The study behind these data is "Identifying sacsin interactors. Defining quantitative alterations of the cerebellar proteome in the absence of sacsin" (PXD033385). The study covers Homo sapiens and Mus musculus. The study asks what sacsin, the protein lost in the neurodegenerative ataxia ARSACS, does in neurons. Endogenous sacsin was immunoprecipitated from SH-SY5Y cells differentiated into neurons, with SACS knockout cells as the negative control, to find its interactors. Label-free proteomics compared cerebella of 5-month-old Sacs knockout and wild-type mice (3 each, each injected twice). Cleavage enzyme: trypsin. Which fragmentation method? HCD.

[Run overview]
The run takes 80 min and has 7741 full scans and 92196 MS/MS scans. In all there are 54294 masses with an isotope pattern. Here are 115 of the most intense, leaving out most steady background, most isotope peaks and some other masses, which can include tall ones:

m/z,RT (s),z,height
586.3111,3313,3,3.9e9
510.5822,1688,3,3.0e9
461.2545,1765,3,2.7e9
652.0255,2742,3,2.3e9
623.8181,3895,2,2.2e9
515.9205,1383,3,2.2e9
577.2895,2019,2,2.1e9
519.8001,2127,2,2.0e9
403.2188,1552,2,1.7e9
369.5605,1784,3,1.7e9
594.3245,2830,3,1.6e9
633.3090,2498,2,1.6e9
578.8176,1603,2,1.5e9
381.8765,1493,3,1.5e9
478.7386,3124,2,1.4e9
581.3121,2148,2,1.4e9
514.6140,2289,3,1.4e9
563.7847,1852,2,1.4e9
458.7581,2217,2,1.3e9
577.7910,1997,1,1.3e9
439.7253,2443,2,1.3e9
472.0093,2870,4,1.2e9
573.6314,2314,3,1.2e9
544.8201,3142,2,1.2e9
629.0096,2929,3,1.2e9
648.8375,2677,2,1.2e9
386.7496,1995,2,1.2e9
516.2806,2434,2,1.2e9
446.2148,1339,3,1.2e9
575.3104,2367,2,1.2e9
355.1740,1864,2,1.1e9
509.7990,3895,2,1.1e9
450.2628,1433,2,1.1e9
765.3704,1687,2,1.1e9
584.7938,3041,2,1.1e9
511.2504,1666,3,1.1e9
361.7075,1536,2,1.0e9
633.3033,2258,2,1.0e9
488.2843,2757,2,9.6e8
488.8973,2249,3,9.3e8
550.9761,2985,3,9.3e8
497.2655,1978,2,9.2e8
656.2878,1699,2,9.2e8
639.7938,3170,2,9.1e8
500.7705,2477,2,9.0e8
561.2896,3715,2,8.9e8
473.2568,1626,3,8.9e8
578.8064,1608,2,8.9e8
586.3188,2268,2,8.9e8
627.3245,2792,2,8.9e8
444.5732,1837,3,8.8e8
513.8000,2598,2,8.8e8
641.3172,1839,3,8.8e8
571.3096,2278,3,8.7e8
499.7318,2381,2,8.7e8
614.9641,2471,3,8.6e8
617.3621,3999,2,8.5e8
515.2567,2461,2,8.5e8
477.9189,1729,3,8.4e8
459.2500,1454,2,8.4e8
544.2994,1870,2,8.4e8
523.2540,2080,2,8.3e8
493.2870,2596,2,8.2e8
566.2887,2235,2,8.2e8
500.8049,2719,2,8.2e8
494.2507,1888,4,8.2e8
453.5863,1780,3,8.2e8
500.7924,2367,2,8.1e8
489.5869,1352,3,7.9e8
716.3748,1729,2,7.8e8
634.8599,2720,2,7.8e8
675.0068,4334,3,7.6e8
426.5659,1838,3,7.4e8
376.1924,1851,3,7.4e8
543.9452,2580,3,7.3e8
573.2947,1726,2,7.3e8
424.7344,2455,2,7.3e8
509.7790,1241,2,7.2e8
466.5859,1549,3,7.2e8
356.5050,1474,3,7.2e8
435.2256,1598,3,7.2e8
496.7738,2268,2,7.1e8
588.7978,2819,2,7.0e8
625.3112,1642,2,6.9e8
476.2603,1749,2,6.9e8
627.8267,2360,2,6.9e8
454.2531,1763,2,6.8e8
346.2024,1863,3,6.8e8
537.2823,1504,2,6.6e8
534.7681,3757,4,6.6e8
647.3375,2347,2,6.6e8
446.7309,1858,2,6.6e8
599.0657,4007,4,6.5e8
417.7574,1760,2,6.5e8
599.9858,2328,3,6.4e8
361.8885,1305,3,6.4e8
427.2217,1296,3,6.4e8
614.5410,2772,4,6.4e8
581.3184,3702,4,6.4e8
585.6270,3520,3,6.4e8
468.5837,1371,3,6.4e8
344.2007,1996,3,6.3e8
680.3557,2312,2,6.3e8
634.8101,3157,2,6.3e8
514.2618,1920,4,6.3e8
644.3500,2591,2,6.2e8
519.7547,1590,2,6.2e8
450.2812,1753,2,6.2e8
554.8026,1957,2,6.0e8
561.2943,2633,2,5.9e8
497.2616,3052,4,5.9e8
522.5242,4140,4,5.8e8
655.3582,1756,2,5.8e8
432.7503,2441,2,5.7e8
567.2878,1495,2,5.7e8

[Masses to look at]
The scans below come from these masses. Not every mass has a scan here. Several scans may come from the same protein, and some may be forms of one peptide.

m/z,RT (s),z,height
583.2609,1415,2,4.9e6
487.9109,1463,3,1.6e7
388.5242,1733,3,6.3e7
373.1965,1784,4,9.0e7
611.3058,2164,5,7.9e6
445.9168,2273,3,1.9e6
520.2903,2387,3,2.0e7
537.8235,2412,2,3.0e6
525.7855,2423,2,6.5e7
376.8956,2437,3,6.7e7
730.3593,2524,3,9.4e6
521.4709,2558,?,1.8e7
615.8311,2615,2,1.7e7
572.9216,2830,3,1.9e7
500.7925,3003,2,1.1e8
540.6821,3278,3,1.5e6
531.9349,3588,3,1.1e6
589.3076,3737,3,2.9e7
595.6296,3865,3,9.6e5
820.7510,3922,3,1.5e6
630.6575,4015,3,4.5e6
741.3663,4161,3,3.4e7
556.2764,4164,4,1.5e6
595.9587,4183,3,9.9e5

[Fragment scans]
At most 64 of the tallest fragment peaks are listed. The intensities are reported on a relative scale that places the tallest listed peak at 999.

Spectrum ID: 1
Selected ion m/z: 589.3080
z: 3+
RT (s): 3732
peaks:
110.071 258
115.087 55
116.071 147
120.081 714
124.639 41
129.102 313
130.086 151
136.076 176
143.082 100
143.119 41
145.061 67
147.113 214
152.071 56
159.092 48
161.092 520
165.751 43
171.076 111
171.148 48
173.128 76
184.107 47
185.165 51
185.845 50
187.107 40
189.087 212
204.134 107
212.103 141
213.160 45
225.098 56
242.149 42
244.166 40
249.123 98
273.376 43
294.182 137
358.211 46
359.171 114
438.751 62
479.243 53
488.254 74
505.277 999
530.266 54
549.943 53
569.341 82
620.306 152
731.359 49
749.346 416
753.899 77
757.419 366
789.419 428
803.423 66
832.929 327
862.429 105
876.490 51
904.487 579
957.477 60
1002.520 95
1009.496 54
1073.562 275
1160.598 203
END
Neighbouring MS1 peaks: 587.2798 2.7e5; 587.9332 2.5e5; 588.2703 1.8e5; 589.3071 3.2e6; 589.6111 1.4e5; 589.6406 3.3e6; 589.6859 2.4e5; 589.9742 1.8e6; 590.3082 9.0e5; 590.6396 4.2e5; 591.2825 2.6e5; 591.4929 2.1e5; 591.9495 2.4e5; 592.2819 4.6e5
Interpreted peaks:
  147.113 y1 +K
  294.182 y2 +F
  505.277 y4 +PN
  620.306 y5 +D
  749.346 y6 +E
  862.429 y7 +I
  1009.496 y8 +F
  753.899 y12^2+
  789.419 y13^2+ +A
  832.929 y14^2+ +S
  189.087 b2 +TS
  757.419 b7
  904.487 b8 +F
  129.102 y1-H2O
  130.086 y1-NH3
  488.254 y4-NH3
  171.076 b2-H2O
  161.092 a2
  876.490 a8
  184.107 PN-CO internal
  212.103 PN internal
  359.171 PNF internal
  120.081 Imm-F
Matches:
1. TSALRLDFIEDPNFK (99%)

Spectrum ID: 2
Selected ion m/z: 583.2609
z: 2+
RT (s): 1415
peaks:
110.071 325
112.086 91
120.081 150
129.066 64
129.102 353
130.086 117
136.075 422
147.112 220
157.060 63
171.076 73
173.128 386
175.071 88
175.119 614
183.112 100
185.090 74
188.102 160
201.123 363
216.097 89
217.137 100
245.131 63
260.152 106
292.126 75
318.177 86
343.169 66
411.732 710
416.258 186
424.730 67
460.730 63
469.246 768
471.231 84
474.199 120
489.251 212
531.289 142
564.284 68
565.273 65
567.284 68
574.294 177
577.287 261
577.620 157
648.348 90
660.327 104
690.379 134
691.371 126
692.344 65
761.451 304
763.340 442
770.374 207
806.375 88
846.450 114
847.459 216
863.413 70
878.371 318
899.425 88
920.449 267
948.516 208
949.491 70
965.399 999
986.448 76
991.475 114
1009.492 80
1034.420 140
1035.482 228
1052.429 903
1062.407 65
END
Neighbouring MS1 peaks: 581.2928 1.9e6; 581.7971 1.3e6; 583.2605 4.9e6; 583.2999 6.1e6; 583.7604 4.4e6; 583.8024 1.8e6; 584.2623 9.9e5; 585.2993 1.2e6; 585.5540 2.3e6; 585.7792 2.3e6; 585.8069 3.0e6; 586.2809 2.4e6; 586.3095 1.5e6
Interpreted peaks:
  175.119 y1 +R
  416.258 y3 +QI
  531.289 y4 +D
  660.327 y5 +E
  763.340 y6 +C
  878.371 y7 +D
  965.399 y8 +S
  1052.429 y9 +S
  201.123 b2 +LS
  474.199 y8-H2O^2+
  1034.420 y9-H2O
  183.112 b2-H2O
  173.128 a2
  112.086 Imm-R-NH3
Matches:
1. LSSDCEDQIR (99%)

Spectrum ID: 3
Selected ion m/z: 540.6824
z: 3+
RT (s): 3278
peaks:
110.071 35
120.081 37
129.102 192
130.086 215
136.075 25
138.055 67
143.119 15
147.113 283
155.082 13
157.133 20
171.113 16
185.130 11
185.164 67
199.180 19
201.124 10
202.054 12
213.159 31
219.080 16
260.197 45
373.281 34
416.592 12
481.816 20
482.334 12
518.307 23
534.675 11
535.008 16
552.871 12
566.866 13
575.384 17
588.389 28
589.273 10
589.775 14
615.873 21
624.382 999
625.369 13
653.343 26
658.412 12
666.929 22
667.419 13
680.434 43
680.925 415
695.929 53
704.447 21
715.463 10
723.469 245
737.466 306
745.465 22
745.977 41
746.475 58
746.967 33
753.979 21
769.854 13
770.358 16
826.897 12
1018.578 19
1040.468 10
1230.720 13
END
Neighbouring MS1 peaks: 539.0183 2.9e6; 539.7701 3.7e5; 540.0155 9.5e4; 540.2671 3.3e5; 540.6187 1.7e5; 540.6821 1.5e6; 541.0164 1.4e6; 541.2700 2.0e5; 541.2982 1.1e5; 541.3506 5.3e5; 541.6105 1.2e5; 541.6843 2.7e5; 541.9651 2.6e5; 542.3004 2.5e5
Interpreted peaks:
  147.113 y1 +K
  260.197 y2 +L
  373.281 y3 +L
  658.412 y6 +GID
  704.447 y12^2+
  753.979 y13^2+ +V
  213.159 b2 +LV
  481.816 b8^2+
  566.866 b10^2+ +GI
  624.382 b11^2+ +D
  680.925 b12^2+ +L
  737.466 b13^2+ +L
  129.102 y1-H2O
  130.086 y1-NH3
  695.929 y12-NH3^2+
  745.465 y13-NH3^2+
  1230.720 b11-NH3
  615.873 b11-NH3^2+
  185.164 a2
  534.675 parent-H2O^3+
  535.008 parent-NH3^3+
  143.119 GI-CO internal
  171.113 GI internal
Matches:
1. LVLRIPNRGIDLLK (99%)

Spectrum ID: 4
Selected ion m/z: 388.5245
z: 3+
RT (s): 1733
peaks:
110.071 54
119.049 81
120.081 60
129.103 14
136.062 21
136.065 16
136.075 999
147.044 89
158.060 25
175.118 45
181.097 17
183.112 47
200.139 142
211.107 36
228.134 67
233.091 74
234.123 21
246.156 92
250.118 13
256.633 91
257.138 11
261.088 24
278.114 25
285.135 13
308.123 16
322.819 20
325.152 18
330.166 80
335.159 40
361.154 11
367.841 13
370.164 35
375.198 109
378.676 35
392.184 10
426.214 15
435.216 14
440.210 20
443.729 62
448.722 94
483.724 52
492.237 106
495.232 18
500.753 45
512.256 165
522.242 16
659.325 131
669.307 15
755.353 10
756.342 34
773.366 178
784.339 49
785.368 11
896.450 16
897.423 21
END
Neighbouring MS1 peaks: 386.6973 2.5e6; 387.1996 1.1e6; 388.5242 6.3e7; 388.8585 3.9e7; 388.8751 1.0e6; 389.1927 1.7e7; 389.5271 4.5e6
Interpreted peaks:
  175.118 y1 +R
  246.156 y2 +A
  375.198 y3 +E
  512.256 y4 +H
  256.633 y4^2+
  659.325 y5 +F
  330.166 y5^2+
  773.366 y6 +N
  443.729 y7^2+ +L
  500.753 y8^2+ +N
  278.114 b2 +YN
  495.232 b8^2+
  755.353 y6-H2O
  756.342 y6-NH3
  378.676 y6-NH3^2+
  435.216 y7-NH3^2+
  492.237 y8-NH3^2+
  261.088 b2-NH3
  250.118 a2
  200.139 NL-CO internal
  228.134 NL internal
  257.138 FH-CO internal
  285.135 FH internal
  110.071 Imm-H
  120.081 Imm-F
  136.075 Imm-Y
Matches:
1. YNLNFHEAR (99%)

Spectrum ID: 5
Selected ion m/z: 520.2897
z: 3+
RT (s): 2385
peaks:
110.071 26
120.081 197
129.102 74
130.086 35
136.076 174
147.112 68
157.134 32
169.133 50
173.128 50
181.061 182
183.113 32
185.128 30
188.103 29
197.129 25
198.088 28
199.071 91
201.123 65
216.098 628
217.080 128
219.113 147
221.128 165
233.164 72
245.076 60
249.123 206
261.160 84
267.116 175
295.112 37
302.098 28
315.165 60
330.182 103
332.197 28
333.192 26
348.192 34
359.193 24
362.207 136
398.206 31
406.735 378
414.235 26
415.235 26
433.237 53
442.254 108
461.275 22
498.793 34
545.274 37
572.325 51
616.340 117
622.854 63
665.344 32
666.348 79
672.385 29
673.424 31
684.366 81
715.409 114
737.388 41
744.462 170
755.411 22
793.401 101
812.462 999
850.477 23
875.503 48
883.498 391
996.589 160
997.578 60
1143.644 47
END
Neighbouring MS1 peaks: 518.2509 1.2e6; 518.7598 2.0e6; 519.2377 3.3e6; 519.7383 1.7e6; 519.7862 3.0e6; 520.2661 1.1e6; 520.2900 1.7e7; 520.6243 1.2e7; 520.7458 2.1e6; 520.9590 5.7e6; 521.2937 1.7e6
Interpreted peaks:
  147.112 y1 +K
  359.193 y3 +PD
  616.340 y5 +TR
  715.409 y6 +V
  812.462 y7 +P
  406.735 y7^2+
  883.498 y8 +A
  442.254 y8^2+
  996.589 y9 +L
  498.793 y9^2+
  1143.644 y10 +F
  572.325 y10^2+
  622.854 y11^2+ +T
  672.385 y12^2+ +V
  216.098 b2 +SQ
  315.165 b3 +V
  129.102 y1-H2O
  130.086 y1-NH3
  198.088 b2-H2O
  199.071 b2-NH3
  398.206 b4-H2O
  545.274 b5-H2O
  188.103 a2
  157.134 LA-CO internal
  169.133 PV-CO internal
  173.128 VT-CO internal
  183.113 VT-H2O internal
  185.128 LA internal
  197.129 PV internal
  201.123 VT internal
  221.128 TF-CO internal
  233.164 FL-CO internal
  249.123 TF internal
  261.160 FL internal
  330.182 VTF-H2O internal
  332.197 FLA internal
  348.192 VTF internal
  362.207 TFL internal
  461.275 VTFL internal
  120.081 Imm-F
Matches:
1. SQVTFLAPVTRPDK (99%)

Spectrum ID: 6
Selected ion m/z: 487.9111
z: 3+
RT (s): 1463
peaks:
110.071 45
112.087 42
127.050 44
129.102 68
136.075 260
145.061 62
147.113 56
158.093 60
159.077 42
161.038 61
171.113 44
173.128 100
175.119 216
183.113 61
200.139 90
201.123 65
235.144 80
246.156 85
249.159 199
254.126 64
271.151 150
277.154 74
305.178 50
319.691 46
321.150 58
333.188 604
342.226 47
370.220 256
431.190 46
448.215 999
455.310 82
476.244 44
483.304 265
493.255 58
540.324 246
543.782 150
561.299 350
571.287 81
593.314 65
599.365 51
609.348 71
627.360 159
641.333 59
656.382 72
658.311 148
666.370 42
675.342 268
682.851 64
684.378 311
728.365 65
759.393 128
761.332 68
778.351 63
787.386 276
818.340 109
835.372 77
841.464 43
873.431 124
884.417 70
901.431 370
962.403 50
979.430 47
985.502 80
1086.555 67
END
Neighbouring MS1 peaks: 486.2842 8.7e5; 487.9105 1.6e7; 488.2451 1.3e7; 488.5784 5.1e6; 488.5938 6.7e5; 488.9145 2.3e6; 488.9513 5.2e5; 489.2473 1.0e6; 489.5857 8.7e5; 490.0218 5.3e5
Interpreted peaks:
  175.119 y1 +R
  246.156 y2 +A
  333.188 y3 +S
  448.215 y4 +D
  561.299 y5 +L
  675.342 y6 +N
  778.351 y7 +C
  835.372 y8 +G
  979.430 y10 +GS
  271.151 b2 +NR
  370.220 b3 +V
  483.304 b4 +I
  540.324 b5 +G
  627.360 b6 +S
  684.378 b7 +G
  787.386 b8 +C
  901.431 b9 +N
  158.093 y1-NH3
  431.190 y4-NH3
  658.311 y6-NH3
  761.332 y7-NH3
  818.340 y8-NH3
  962.403 y10-NH3
  254.126 b2-NH3
  609.348 b6-H2O
  305.178 b6-H2O^2+
  666.370 b7-H2O
  342.226 a3
  455.310 a4
  599.365 a6
  656.382 a7
  759.393 a8
  873.431 a9
  127.050 GS-H2O internal
  145.061 GS internal
  159.077 SA internal
  161.038 GC internal
  171.113 IG internal
  112.087 Imm-R-NH3
Matches:
1. NRVIGSGCNLDSAR (99%)

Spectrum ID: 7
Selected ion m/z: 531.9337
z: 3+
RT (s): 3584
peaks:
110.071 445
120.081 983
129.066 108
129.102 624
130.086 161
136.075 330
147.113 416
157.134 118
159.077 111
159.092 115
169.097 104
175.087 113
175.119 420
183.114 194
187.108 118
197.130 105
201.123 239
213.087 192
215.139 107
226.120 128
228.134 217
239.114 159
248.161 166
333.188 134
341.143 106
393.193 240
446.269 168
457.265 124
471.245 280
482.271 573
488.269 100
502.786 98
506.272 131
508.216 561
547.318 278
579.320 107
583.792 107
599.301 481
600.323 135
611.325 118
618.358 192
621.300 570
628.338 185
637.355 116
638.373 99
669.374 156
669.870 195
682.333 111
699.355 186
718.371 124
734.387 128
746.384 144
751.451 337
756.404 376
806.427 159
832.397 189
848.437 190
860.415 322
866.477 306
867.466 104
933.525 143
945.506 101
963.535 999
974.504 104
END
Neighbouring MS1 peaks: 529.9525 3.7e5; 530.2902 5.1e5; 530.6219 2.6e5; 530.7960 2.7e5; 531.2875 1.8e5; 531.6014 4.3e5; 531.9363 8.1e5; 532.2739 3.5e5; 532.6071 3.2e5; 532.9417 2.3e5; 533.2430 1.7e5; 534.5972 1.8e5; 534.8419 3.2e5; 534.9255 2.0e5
Interpreted peaks:
  175.119 y1 +R
  393.193 y3 +SM
  508.216 y4 +D
  621.300 y5 +L
  734.387 y6 +I
  848.437 y7 +N
  471.245 b3 +RWQ
  599.301 b4 +Q
  746.384 b5 +F
  860.415 b6 +N
  120.081 Imm-F
  159.092 Imm-W
Matches:
1. RWQQFNILDSMR (99%)

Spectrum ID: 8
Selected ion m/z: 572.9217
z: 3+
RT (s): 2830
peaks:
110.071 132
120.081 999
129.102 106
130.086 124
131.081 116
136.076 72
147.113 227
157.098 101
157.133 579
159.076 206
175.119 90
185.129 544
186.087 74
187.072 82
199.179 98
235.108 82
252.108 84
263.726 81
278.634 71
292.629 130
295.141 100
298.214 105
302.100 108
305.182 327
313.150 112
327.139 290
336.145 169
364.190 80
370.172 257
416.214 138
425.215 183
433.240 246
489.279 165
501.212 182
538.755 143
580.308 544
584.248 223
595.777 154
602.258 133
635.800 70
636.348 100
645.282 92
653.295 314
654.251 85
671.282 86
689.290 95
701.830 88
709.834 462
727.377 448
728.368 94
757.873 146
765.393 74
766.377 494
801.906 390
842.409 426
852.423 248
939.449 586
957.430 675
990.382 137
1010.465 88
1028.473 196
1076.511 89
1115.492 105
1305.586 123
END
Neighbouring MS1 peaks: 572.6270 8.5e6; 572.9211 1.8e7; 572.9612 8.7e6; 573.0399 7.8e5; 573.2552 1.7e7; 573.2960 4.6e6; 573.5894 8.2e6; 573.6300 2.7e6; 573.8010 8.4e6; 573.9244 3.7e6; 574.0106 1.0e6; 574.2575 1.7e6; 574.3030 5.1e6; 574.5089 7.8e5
Interpreted peaks:
  147.113 y1 +K
  305.182 y3 +GT
  433.240 y4 +Q
  580.308 y5 +F
  727.377 y6 +F
  364.190 y6^2+
  842.409 y7 +D
  957.430 y8 +D
  1028.473 y9 +A
  1115.492 y10 +S
  313.150 b3 +PSQ
  370.172 b4 +G
  501.212 b5 +M
  602.258 b6 +T
  689.290 b7 +S
  990.382 b10 +ADD
  129.102 y1-H2O
  130.086 y1-NH3
  416.214 y4-NH3
  1010.465 y9-H2O
  295.141 b3-H2O
  584.248 b6-H2O
  671.282 b7-H2O
  157.098 a2
  131.081 SA-CO internal
  159.076 SA internal
  186.087 QG internal
  187.072 AD internal
  302.100 ADD internal
  120.081 Imm-F
Matches:
1. PSQGMTSADDFFQGTK (99%)

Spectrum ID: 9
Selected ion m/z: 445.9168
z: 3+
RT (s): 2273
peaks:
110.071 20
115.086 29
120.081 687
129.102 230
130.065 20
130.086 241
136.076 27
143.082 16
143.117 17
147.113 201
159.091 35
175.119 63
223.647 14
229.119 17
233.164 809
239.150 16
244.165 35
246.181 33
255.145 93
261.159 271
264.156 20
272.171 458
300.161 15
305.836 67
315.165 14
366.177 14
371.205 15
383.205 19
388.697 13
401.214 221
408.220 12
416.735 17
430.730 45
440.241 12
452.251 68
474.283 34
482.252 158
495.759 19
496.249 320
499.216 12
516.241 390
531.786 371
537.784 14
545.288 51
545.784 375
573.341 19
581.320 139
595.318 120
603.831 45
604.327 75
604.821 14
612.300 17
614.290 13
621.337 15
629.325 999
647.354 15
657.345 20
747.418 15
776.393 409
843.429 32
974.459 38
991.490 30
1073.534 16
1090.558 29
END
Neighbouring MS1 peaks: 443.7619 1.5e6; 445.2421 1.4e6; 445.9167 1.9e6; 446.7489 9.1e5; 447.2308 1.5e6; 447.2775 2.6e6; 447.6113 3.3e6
Interpreted peaks:
  147.113 y1 +K
  246.181 y2 +V
  371.205 b3 +VRD
  264.156 b4^2+ +R
  430.730 b6^2+ +FW
  991.490 b7 +M
  496.249 b7^2+
  1090.558 b8 +V
  545.784 b8^2+
  595.318 b9^2+ +V
  129.102 y1-H2O
  130.086 y1-NH3
  531.786 y8-H2O^2+
  239.150 b2-NH3
  120.081 b2-NH3^2+
  657.345 b5-NH3
  843.429 b6-NH3
  974.459 b7-NH3
  1073.534 b8-NH3
  440.241 parent-NH3^3+
  159.091 Imm-W
Matches:
1. VRDRFWMVVK (99%)

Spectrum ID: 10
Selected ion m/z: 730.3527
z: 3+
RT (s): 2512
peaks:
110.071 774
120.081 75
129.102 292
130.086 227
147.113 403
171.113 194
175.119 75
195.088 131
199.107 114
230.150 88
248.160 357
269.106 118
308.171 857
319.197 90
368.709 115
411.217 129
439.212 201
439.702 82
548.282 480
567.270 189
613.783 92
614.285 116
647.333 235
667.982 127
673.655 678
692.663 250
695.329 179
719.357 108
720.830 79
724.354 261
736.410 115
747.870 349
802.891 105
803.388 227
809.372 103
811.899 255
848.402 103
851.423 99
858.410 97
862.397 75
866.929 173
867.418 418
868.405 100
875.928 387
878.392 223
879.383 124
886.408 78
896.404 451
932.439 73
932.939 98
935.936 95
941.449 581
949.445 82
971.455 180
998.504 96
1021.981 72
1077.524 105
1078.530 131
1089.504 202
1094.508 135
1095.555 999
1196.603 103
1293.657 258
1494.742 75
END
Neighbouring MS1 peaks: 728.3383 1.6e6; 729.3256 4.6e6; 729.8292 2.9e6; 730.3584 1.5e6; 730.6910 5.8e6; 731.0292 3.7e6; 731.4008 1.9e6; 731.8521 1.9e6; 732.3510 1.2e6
Interpreted peaks:
  147.113 y1 +K
  248.160 y2 +T
  851.423 y16^2+
  971.455 b19^2+
  1021.981 b20^2+ +T
  129.102 y1-H2O
  130.086 y1-NH3
  230.150 y2-H2O
  614.285 y11-H2O^2+
  724.354 parent-H2O^3+
  120.081 Imm-F
Matches:
1. SSAQNGSALKREFSGGSYNTK (30%)

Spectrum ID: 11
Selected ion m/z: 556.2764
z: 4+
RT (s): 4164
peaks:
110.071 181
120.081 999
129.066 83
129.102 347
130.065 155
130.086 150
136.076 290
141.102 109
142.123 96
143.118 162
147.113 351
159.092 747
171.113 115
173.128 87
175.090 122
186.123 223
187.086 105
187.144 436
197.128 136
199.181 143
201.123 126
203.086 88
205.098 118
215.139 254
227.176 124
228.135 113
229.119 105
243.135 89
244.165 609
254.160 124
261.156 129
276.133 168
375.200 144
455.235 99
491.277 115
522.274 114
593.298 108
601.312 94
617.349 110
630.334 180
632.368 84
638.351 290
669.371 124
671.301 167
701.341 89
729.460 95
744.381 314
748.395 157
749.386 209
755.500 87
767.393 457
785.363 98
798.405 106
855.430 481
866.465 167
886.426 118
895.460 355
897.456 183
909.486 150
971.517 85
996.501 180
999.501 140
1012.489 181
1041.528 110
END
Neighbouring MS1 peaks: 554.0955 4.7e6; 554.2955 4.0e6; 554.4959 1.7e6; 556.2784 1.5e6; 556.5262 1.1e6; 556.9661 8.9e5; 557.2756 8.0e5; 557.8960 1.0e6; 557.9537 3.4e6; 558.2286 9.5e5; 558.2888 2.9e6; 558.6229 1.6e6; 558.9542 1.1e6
Interpreted peaks:
  147.113 y1 +K
  261.156 y2 +N
  455.235 y4 +GH
  669.371 y6 +IT
  798.405 y7 +E
  855.430 y8 +G
  1041.528 y10 +SV
  593.298 y12^2+ +GS
  701.341 y14^2+ +DT
  205.098 b2 +FG
  276.133 b3 +A
  375.200 b4 +V
  522.274 b5 +F
  129.102 y1-H2O
  130.086 y1-NH3
  785.363 y15-H2O^2+
  187.086 b2-H2O
  617.349 b6-H2O
  228.135 GAV internal
  110.071 Imm-H
  120.081 Imm-F
  159.092 Imm-W
Matches:
1. FGAVFLWDTGSSVGEITGHNK (99%)

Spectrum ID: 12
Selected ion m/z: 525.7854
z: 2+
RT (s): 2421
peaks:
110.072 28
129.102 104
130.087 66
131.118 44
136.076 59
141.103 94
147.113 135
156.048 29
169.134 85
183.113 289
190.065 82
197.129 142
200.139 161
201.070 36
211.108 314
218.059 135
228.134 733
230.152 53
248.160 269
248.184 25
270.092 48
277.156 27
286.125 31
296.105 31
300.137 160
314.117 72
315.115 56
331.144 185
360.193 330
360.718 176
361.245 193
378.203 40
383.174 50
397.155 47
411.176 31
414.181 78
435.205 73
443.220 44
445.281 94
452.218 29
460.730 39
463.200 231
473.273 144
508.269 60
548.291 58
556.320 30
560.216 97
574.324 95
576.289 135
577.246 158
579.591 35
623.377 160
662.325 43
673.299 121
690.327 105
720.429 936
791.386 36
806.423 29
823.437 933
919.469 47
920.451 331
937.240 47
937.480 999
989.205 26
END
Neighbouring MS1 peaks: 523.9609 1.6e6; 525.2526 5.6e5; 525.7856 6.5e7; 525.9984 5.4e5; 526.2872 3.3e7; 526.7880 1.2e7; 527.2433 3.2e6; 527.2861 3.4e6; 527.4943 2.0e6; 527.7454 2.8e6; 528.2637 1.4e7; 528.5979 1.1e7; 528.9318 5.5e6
Interpreted peaks:
  147.113 y1 +K
  248.160 y2 +T
  361.245 y3 +I
  623.377 y5 +VY
  720.429 y6 +P
  360.718 y6^2+
  823.437 y7 +C
  937.480 y8 +N
  228.134 b2 +IN
  331.144 b3 +C
  690.327 b6 +PVY
  129.102 y1-H2O
  130.087 y1-NH3
  230.152 y2-H2O
  919.469 y8-H2O
  920.451 y8-NH3
  460.730 y8-NH3^2+
  211.108 b2-NH3
  314.117 b3-NH3
  673.299 b6-NH3
  200.139 a2
  169.134 PV-CO internal
  190.065 NC-CO internal
  197.129 PV internal
  201.070 CP internal
  218.059 NC internal
  277.156 YI internal
  300.137 CPV internal
  360.193 PVY internal
  378.203 YIT internal
  414.181 NCPV internal
  463.200 CPVY internal
  473.273 PVYI internal
  574.324 PVYIT internal
  136.076 Imm-Y
Matches:
1. INCPVYITK (99%)

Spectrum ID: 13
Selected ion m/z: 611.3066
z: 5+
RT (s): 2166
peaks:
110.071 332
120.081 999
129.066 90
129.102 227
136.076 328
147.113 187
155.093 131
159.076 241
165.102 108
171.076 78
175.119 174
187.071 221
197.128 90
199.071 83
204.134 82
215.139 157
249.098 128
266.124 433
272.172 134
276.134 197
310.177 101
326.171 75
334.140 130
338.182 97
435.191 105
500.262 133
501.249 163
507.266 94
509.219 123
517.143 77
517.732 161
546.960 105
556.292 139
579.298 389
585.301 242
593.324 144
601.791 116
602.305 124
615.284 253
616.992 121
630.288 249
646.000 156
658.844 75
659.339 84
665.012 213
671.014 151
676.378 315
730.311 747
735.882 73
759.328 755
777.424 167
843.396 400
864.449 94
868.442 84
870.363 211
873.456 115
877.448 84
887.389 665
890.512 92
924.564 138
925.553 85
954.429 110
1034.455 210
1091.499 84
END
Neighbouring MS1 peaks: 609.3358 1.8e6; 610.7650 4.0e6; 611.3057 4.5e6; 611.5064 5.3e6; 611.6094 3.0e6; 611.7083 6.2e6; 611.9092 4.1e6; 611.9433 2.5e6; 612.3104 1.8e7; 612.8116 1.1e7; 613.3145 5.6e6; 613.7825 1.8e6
Interpreted peaks:
  175.119 y1 +R
  272.172 y2 +P
  500.262 y4 +NN
  615.284 y5 +D
  730.311 y6 +D
  843.396 y7 +I
  266.124 b2 +HQ
  507.266 b13^3+
  556.292 b14^3+ +F
  877.448 b15^2+ +S
  585.301 b15^3+
  671.014 b18^3+ +LSG
  954.429 y8-NH3
  249.098 b2-NH3
  868.442 b15-H2O^2+
  110.071 Imm-H
  120.081 Imm-F
Matches:
1. HQPPPIRNLHQSNFSLSGAQIDDNNPR (90%)
Likely also present: DAFQEEYYR (2+), giving b2 187.071, b3 334.140, y2 338.182, y3 501.249, y4 630.288, y5 759.328, y6 887.389, y7 1034.455

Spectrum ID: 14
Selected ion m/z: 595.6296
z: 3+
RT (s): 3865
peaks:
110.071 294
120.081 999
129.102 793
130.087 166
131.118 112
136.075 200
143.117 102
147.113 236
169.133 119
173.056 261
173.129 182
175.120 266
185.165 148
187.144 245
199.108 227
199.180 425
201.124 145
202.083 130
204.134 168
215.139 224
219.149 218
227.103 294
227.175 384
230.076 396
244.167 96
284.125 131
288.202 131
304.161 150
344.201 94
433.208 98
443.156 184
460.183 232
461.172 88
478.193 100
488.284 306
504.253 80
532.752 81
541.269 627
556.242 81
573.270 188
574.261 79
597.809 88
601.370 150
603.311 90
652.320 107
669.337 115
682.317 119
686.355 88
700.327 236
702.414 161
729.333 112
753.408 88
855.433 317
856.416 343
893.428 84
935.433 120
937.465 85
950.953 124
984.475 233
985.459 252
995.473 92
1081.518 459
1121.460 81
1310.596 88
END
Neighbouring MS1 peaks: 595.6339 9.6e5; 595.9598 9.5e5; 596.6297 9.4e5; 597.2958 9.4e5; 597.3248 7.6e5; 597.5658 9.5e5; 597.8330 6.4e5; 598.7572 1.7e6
Interpreted peaks:
  175.120 y1 +R
  304.161 y2 +E
  433.208 y3 +E
  603.311 y5 +GI
  984.475 y9
  1081.518 y10 +P
  541.269 y10^2+
  597.809 y11^2+ +I
  230.076 b2 +DN
  478.193 b4 +FT
  700.327 y6-NH3
  855.433 y8-H2O
  856.416 y8-NH3
  532.752 y10-NH3^2+
  460.183 b4-H2O
  461.172 b4-NH3
  573.270 b5-H2O
  574.261 b5-NH3
  686.355 b6-H2O
  202.083 a2
  187.144 TL-CO internal
  199.180 LI-CO internal
  215.139 TL internal
  227.175 LI internal
  120.081 Imm-F
Matches:
1. DNFTLIPE(-h2o)GVNGIEER (40%)

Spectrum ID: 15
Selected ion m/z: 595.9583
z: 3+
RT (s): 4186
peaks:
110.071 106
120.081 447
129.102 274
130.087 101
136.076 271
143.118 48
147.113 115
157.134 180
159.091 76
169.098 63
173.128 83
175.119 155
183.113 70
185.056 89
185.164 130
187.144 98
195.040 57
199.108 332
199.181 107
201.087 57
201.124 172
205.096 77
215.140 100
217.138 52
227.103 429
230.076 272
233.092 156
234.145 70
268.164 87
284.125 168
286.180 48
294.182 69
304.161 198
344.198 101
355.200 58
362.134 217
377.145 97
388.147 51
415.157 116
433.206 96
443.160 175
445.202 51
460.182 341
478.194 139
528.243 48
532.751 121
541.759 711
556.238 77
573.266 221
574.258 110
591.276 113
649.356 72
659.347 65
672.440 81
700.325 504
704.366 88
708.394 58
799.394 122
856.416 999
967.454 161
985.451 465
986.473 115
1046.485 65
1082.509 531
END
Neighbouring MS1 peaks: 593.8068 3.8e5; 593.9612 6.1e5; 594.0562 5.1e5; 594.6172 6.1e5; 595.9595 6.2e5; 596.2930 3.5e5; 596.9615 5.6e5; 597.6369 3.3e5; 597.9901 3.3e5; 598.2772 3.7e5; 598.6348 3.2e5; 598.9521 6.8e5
Interpreted peaks:
  175.119 y1 +R
  304.161 y2 +E
  433.206 y3 +E
  700.325 y6 +N(-nh3)GI
  799.394 y7 +V
  856.416 y8 +G
  985.451 y9 +E
  1082.509 y10 +P
  541.759 y10^2+
  230.076 b2 +DN
  377.145 b3 +F
  478.194 b4 +T
  591.276 b5 +L
  704.366 b6 +I
  967.454 y9-H2O
  532.751 y10-H2O^2+
  460.182 b4-H2O
  573.266 b5-H2O
  187.144 TL-CO internal
  199.108 PE-CO internal
  215.140 TL internal
  227.103 PE internal
  284.125 PEG internal
  120.081 Imm-F
Matches:
1. DNFTLIPEGVN(-nh3)GIEER (70%)

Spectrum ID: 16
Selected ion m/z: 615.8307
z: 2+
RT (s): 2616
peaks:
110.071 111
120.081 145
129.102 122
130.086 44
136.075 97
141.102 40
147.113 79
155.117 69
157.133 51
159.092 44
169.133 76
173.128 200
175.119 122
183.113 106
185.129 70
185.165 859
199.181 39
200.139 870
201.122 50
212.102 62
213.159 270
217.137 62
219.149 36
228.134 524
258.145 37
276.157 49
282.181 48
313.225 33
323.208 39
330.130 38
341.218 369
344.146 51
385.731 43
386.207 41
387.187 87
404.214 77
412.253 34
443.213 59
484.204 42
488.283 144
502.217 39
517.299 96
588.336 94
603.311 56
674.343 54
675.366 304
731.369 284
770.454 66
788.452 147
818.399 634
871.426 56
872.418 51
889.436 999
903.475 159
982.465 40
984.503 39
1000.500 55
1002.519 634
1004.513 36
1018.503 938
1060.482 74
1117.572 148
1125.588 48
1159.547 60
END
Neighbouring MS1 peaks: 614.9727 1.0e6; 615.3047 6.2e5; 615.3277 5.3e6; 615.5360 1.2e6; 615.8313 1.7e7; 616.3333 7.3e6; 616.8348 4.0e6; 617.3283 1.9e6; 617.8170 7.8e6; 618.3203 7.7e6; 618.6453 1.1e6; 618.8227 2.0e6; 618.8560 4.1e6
Interpreted peaks:
  147.113 y1 +K
  276.157 y2 +E
  404.214 y3 +Q
  517.299 y4 +L
  588.336 y5 +A
  675.366 y6 +S
  788.452 y7 +L
  903.475 y8 +D
  1018.503 y9 +D
  1117.572 y10 +V
  213.159 b2 +LV
  443.213 b4 +DD
  129.102 y1-H2O
  130.086 y1-NH3
  258.145 y2-H2O
  386.207 y3-H2O
  387.187 y3-NH3
  1000.500 y9-H2O
  185.165 a2
  330.130 VDD internal
  344.146 DDL internal
Matches:
1. LVDDLSALQEK (99%)

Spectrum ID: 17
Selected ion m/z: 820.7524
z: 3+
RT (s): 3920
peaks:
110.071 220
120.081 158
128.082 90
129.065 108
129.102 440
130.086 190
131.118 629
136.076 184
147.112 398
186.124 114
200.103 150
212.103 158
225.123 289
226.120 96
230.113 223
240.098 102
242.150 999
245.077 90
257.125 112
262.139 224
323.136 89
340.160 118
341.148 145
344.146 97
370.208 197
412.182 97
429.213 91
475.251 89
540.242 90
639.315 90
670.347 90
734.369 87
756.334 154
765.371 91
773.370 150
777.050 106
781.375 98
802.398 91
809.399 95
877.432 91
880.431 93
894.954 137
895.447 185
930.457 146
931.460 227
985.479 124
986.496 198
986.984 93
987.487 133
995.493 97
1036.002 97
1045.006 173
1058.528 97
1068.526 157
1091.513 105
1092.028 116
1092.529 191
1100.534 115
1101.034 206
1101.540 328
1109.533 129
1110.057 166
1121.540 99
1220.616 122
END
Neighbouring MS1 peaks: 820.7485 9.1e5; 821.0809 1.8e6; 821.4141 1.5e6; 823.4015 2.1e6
Interpreted peaks:
  147.112 y1 +K
  262.139 y2 +D
  475.251 y4 +NV
  1121.540 y9
  1220.616 y10 +V
  931.460 y16^2+
  995.493 y17^2+ +Q
  1110.057 y19^2+ +QT
  242.150 b2 +LQ
  370.208 b3 +Q
  670.347 b6 +TQA
  129.102 y1-H2O
  130.086 y1-NH3
  773.370 y13-H2O^2+
  986.496 y17-H2O^2+
  986.984 y17-NH3^2+
  1101.034 y19-H2O^2+
  1101.540 y19-NH3^2+
  225.123 b2-NH3
  781.375 b7-NH3
  344.146 VDE internal
  987.487 y17-NH3^2+ isotope
Matches:
1. LQQTQAQVDEVVDIM(diox)RVNVDK (85%)

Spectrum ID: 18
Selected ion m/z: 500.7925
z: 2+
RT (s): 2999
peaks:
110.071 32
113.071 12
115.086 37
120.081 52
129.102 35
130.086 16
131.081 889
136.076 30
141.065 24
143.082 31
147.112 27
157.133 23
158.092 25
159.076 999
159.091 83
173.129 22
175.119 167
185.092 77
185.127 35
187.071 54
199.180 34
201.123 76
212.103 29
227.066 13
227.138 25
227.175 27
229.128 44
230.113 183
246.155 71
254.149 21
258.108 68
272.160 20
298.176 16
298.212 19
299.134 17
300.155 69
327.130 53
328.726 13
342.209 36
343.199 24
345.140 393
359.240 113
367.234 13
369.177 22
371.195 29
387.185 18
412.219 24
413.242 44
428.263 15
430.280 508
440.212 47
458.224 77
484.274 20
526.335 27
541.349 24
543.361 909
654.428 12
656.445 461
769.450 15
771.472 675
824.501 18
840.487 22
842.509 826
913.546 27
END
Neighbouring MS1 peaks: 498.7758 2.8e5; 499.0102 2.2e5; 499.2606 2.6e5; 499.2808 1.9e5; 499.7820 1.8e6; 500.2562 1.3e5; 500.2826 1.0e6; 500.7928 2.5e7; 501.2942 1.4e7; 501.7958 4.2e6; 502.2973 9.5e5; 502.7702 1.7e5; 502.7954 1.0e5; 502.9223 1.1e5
Interpreted peaks:
  175.119 y1 +R
  246.155 y2 +A
  359.240 y3 +L
  430.280 y4 +A
  543.361 y5 +I
  656.445 y6 +I
  328.726 y6^2+
  771.472 y7 +D
  842.509 y8 +A
  913.546 y9 +A
  159.076 b2 +SA
  230.113 b3 +A
  345.140 b4 +D
  458.224 b5 +I
  158.092 y1-NH3
  229.128 y2-NH3
  526.335 y5-NH3
  824.501 y8-H2O
  413.242 y8-NH3^2+
  141.065 b2-H2O
  212.103 b3-H2O
  327.130 b4-H2O
  440.212 b5-H2O
  131.081 a2
  115.086 AA-CO internal
  143.082 AA internal
  157.133 IA-CO internal
  185.127 IA internal
  187.071 AD internal
  199.180 II-CO internal
  227.175 II internal
  258.108 AAD internal
  298.212 IIA internal
  300.155 ADI internal
  371.195 AADI internal
Matches:
1. SAADIIALAR (99%)

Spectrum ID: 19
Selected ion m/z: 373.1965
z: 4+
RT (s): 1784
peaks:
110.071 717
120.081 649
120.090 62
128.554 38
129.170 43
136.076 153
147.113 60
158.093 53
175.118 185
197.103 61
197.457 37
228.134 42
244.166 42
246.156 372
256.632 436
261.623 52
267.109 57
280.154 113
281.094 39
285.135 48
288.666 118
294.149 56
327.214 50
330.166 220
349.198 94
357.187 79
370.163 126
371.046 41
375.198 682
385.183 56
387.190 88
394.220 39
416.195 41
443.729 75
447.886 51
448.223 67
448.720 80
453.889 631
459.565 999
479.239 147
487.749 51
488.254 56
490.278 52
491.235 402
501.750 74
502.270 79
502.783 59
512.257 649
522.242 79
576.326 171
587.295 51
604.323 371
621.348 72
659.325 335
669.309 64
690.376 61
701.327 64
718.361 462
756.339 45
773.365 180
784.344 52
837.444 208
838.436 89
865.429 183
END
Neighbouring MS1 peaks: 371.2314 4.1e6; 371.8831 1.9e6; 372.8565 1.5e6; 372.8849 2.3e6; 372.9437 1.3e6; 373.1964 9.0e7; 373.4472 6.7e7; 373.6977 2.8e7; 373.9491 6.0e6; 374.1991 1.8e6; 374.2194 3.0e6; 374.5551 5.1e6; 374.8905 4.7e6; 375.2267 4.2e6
Compared with scan 4, the neutral mass is about 326.21 Da heavier. Shared peaks include scan 4's y2, y3, y4, y4^2+, y5, y5^2+, y6 and y7^2+. Moved by the same mass: scan 4's b2 to 604.323 (b5 here).
Interpreted peaks:
  175.118 y1 +R
  246.156 y2 +A
  375.198 y3 +E
  512.257 y4 +H
  256.632 y4^2+
  659.325 y5 +F
  330.166 y5^2+
  773.365 y6 +N
  387.190 y6^2+
  443.729 y7^2+ +L
  459.565 y11^3+
  327.214 b3 +LGR
  490.278 b4 +Y
  604.323 b5 +N
  158.093 y1-NH3
  357.187 y3-H2O
  756.339 y6-NH3
  587.295 b5-NH3
  294.149 b5-NH3^2+
  576.326 a5
  228.134 NL internal
  267.109 HE internal
  285.135 FH internal
  491.235 GRYN internal
  110.071 Imm-H
  120.081 Imm-F
  136.076 Imm-Y
Matches:
1. LGRYNLNFHEAR (99%)

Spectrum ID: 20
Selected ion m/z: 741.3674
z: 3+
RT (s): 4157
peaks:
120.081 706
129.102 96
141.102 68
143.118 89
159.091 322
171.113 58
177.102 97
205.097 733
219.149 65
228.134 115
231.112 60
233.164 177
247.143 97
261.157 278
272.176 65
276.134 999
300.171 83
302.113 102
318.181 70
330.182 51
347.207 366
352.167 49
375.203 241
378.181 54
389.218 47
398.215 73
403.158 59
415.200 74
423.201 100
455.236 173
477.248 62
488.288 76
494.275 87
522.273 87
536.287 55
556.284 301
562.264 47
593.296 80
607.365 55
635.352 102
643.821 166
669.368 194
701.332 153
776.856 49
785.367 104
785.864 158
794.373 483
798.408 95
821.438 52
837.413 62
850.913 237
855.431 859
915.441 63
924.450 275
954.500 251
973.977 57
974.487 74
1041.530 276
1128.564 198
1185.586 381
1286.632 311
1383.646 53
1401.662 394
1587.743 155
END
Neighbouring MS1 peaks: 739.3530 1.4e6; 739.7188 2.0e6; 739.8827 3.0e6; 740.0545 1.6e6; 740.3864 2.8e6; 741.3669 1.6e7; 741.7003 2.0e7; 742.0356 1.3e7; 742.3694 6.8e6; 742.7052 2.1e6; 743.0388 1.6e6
The same neutral mass as scan 11, at another charge and at about the same time. Shared peaks include scan 11's y2, y4, y6, y7, y8, y10, y12^2+ and y14^2+.
Interpreted peaks:
  261.157 y2 +NK
  398.215 y3 +H
  455.236 y4 +G
  556.284 y5 +T
  669.368 y6 +I
  798.408 y7 +E
  855.431 y8 +G
  954.500 y9 +V
  1041.530 y10 +S
  1128.564 y11 +S
  1185.586 y12 +G
  593.296 y12^2+
  1286.632 y13 +T
  643.821 y13^2+
  1401.662 y14 +D
  701.332 y14^2+
  1587.743 y15 +W
  794.373 y15^2+
  850.913 y16^2+ +L
  924.450 y17^2+ +F
  973.977 y18^2+ +V
  205.097 b2 +FG
  276.134 b3 +A
  375.203 b4 +V
  522.273 b5 +F
  635.352 b6 +L
  821.438 b7 +W
  129.102 y1-H2O
  1383.646 y14-H2O
  785.367 y15-H2O^2+
  785.864 y15-NH3^2+
  915.441 y17-H2O^2+
  177.102 a2
  347.207 a4
  494.275 a5
  143.118 AV-CO internal
  171.113 AV internal
  219.149 VF-CO internal
  228.134 GAV internal
  247.143 VF internal
  272.176 LW-CO internal
  300.171 LW internal
  302.113 WD internal
  318.181 AVF internal
  403.158 WDT internal
  415.200 LWD internal
  562.264 FLWD internal
  120.081 Imm-F
  159.091 Imm-W
  974.487 y18^2+ isotope
Matches:
1. FGAVFLWDTGSSVGEITGHNK (99%)

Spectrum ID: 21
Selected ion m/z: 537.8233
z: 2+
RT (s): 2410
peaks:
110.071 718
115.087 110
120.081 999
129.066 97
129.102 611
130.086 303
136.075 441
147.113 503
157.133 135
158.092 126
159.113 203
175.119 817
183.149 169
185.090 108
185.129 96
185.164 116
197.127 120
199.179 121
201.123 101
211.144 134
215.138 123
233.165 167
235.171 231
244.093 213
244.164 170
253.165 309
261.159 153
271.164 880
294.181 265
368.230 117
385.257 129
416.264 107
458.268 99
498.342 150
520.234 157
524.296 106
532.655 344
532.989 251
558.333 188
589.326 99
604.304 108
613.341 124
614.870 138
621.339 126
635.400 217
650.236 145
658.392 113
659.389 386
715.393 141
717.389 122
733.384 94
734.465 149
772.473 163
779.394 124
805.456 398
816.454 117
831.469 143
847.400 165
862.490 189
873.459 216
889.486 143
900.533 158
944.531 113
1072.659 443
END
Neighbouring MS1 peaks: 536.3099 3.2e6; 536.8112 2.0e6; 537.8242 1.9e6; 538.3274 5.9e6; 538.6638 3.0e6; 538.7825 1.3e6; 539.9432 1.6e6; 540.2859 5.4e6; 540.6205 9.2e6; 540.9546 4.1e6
Interpreted peaks:
  175.119 y1 +R
  416.264 y3 +IQ
  658.392 y5 +LE
  805.456 y6 +F
  659.389 b5
  772.473 b6 +I
  900.533 b7 +Q
  158.092 y1-NH3
  944.531 y7-NH3
  253.165 b2-NH3
  120.081 Imm-F
Matches:
1. IRFLEIQR (99%)

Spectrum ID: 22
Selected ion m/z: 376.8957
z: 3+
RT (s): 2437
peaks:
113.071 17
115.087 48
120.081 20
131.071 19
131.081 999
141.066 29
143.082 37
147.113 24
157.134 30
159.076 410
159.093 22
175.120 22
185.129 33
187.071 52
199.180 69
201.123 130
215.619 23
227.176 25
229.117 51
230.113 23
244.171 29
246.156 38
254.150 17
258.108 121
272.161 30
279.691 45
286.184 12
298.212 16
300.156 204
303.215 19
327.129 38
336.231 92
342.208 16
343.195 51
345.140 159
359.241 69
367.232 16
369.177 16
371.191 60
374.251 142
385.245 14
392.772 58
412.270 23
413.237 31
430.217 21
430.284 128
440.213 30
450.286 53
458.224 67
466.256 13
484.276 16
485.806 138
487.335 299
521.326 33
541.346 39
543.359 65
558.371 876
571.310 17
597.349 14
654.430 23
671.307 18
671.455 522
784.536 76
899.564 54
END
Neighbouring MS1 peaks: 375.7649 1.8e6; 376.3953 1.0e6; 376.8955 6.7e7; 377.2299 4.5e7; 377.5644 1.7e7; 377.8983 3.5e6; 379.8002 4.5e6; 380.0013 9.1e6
Relative to scan 18, this peptide measures about 128.09 Da heavier. Recurring here: scan 18's b2, b3, b4 and b5. Shifted by that mass: scan 18's y1 to 303.215 (y2 here), y2 to 374.251 (y3 here), y3 to 487.335 (y4 here), y4 to 558.371 (y5 here), y5 to 671.455 (y6 here).
Interpreted peaks:
  147.113 y1 +K
  303.215 y2 +R
  374.251 y3 +A
  487.335 y4 +L
  244.171 y4^2+
  558.371 y5 +A
  279.691 y5^2+
  671.455 y6 +I
  336.231 y6^2+
  784.536 y7 +I
  392.772 y7^2+
  899.564 y8 +D
  450.286 y8^2+
  485.806 y9^2+ +A
  521.326 y10^2+ +A
  159.076 b2 +SA
  230.113 b3 +A
  345.140 b4 +D
  458.224 b5 +I
  571.310 b6 +I
  286.184 y2-NH3
  541.346 y5-NH3
  654.430 y6-NH3
  141.066 b2-H2O
  327.129 b4-H2O
  440.213 b5-H2O
  131.081 a2
  115.087 AA-CO internal
  143.082 AA internal
  157.134 IA-CO internal
  185.129 IA internal
  187.071 AD internal
  199.180 II-CO internal
  201.123 DI-CO internal
  227.176 II internal
  229.117 DI internal
  258.108 AAD internal
  298.212 IIA internal
  300.156 ADI internal
  371.191 AADI internal
  412.270 ALAR internal
  413.237 ADII internal
Matches:
1. SAADIIALARK (99%)

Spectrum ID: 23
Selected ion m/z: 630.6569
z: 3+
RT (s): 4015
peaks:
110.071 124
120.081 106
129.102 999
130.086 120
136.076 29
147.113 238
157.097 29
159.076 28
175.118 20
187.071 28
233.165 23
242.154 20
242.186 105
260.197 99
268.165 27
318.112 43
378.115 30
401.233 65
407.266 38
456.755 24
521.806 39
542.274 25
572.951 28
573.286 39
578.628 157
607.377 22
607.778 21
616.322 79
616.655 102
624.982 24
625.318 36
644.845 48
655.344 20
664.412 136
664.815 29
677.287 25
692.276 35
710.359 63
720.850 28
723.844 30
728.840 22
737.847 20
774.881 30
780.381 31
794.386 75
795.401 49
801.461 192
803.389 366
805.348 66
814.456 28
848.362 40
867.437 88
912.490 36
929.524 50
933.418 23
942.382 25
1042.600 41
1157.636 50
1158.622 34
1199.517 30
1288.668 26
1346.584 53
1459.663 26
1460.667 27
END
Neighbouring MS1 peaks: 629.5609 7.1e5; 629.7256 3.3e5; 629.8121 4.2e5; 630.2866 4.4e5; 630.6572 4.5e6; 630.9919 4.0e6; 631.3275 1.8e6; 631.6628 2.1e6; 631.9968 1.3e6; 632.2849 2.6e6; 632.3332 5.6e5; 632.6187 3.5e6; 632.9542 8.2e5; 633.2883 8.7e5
Interpreted peaks:
  147.113 y1 +K
  260.197 y2 +L
  407.266 y3 +F
  607.377 y5 +SL
  664.412 y6 +G
  801.461 y7 +H
  401.233 y7^2+
  929.524 y8 +Q
  1042.600 y9 +L
  521.806 y9^2+
  1157.636 y10 +D
  1288.668 y11 +M
  644.845 y11^2+
  710.359 y12^2+ +M
  774.881 y13^2+ +E
  803.389 y14^2+ +G
  867.437 y15^2+ +K
  578.628 y15^3+
  157.097 b1 +(carb)-L
  848.362 b7
  130.086 y1-NH3
  242.186 y2-H2O
  912.490 y8-NH3
  456.755 y8-NH3^2+
  794.386 y14-H2O^2+
  268.165 b2-NH3
  129.102 a1
  624.982 parent-NH3^3+
  159.076 GE-CO internal
  187.071 GE internal
  318.112 GEM internal
  378.115 MMD internal
  110.071 Imm-H
  120.081 Imm-F
  625.318 parent-NH3^3+ isotope
Matches:
1. (carb)-LKGEMMDLQHGSLFLK (85%)

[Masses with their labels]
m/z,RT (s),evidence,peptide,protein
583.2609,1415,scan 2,LSSDCEDQIR,Glg1
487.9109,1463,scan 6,NRVIGSGCNLDSAR,Ldha (or a close relative)
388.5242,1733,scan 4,YNLNFHEAR,Hapln1
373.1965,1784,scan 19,LGRYNLNFHEAR,Hapln1
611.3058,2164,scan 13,HQPPPIRNLHQSNFSLSGAQIDDNNPR,Crmp1
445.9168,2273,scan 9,VRDRFWMVVK,Mtarc2
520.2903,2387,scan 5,SQVTFLAPVTRPDK,Fahd2a
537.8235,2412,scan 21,IRFLEIQR,Numa1
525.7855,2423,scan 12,INCPVYITK,Crmp1
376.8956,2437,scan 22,SAADIIALARK,Crmp1
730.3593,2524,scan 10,SSAQNGSALKREFSGGSYNTK (only a guess),-
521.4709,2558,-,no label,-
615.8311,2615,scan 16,LVDDLSALQEK,Numa1
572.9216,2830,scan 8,PSQGMTSADDFFQGTK,Crmp1
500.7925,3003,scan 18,SAADIIALAR,Crmp1
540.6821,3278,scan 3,LVLRIPNRGIDLLK,Matr3
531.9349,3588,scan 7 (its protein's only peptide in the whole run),RWQQFNILDSMR,RAPGEF1 (rests on one peptide)
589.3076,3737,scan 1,TSALRLDFIEDPNFK,Cacna2d2
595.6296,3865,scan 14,DNFTLIPE(-h2o)GVNGIEER (only a guess),"Crmp1 (or a close relative), if the peptide is right"
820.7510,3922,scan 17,LQQTQAQVDEVVDIM(diox)RVNVDK,Vamp2
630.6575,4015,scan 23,(carb)-LKGEMMDLQHGSLFLK,Ldha
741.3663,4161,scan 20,FGAVFLWDTGSSVGEITGHNK,Wdr1
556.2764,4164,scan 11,FGAVFLWDTGSSVGEITGHNK,Wdr1
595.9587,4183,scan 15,DNFTLIPEGVN(-nh3)GIEER (uncertain),"Crmp1 (or a close relative), if the peptide is right"

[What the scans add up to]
- Scans 4 and 19: 2 peptides of Hyaluronan and proteoglycan link protein 1 (Hapln1, Q9QUP5). These scans cover residues 169-180 of its 356 residues.
- Scans 6 and 23: 2 peptides of L-lactate dehydrogenase A chain (Ldha, P06151). These scans cover residues 58-73 and 156-169 of its 332 residues. 1 of the peptides could also come from a close relative.
- Scans 8, 12, 13, 18 and 22: 5 peptides of Dihydropyrimidinase-related protein 1 (Crmp1, P97427). These scans cover residues 79-94, 246-254, 259-269 and 526-552 of its 572 residues. Scans 14 and 15 may belong here too.
- Scans 16 and 21: 2 peptides of Nuclear mitotic apparatus protein 1 (Numa1, E9Q7G0). These scans cover residues 177-184 and 885-895 of its 2094 residues.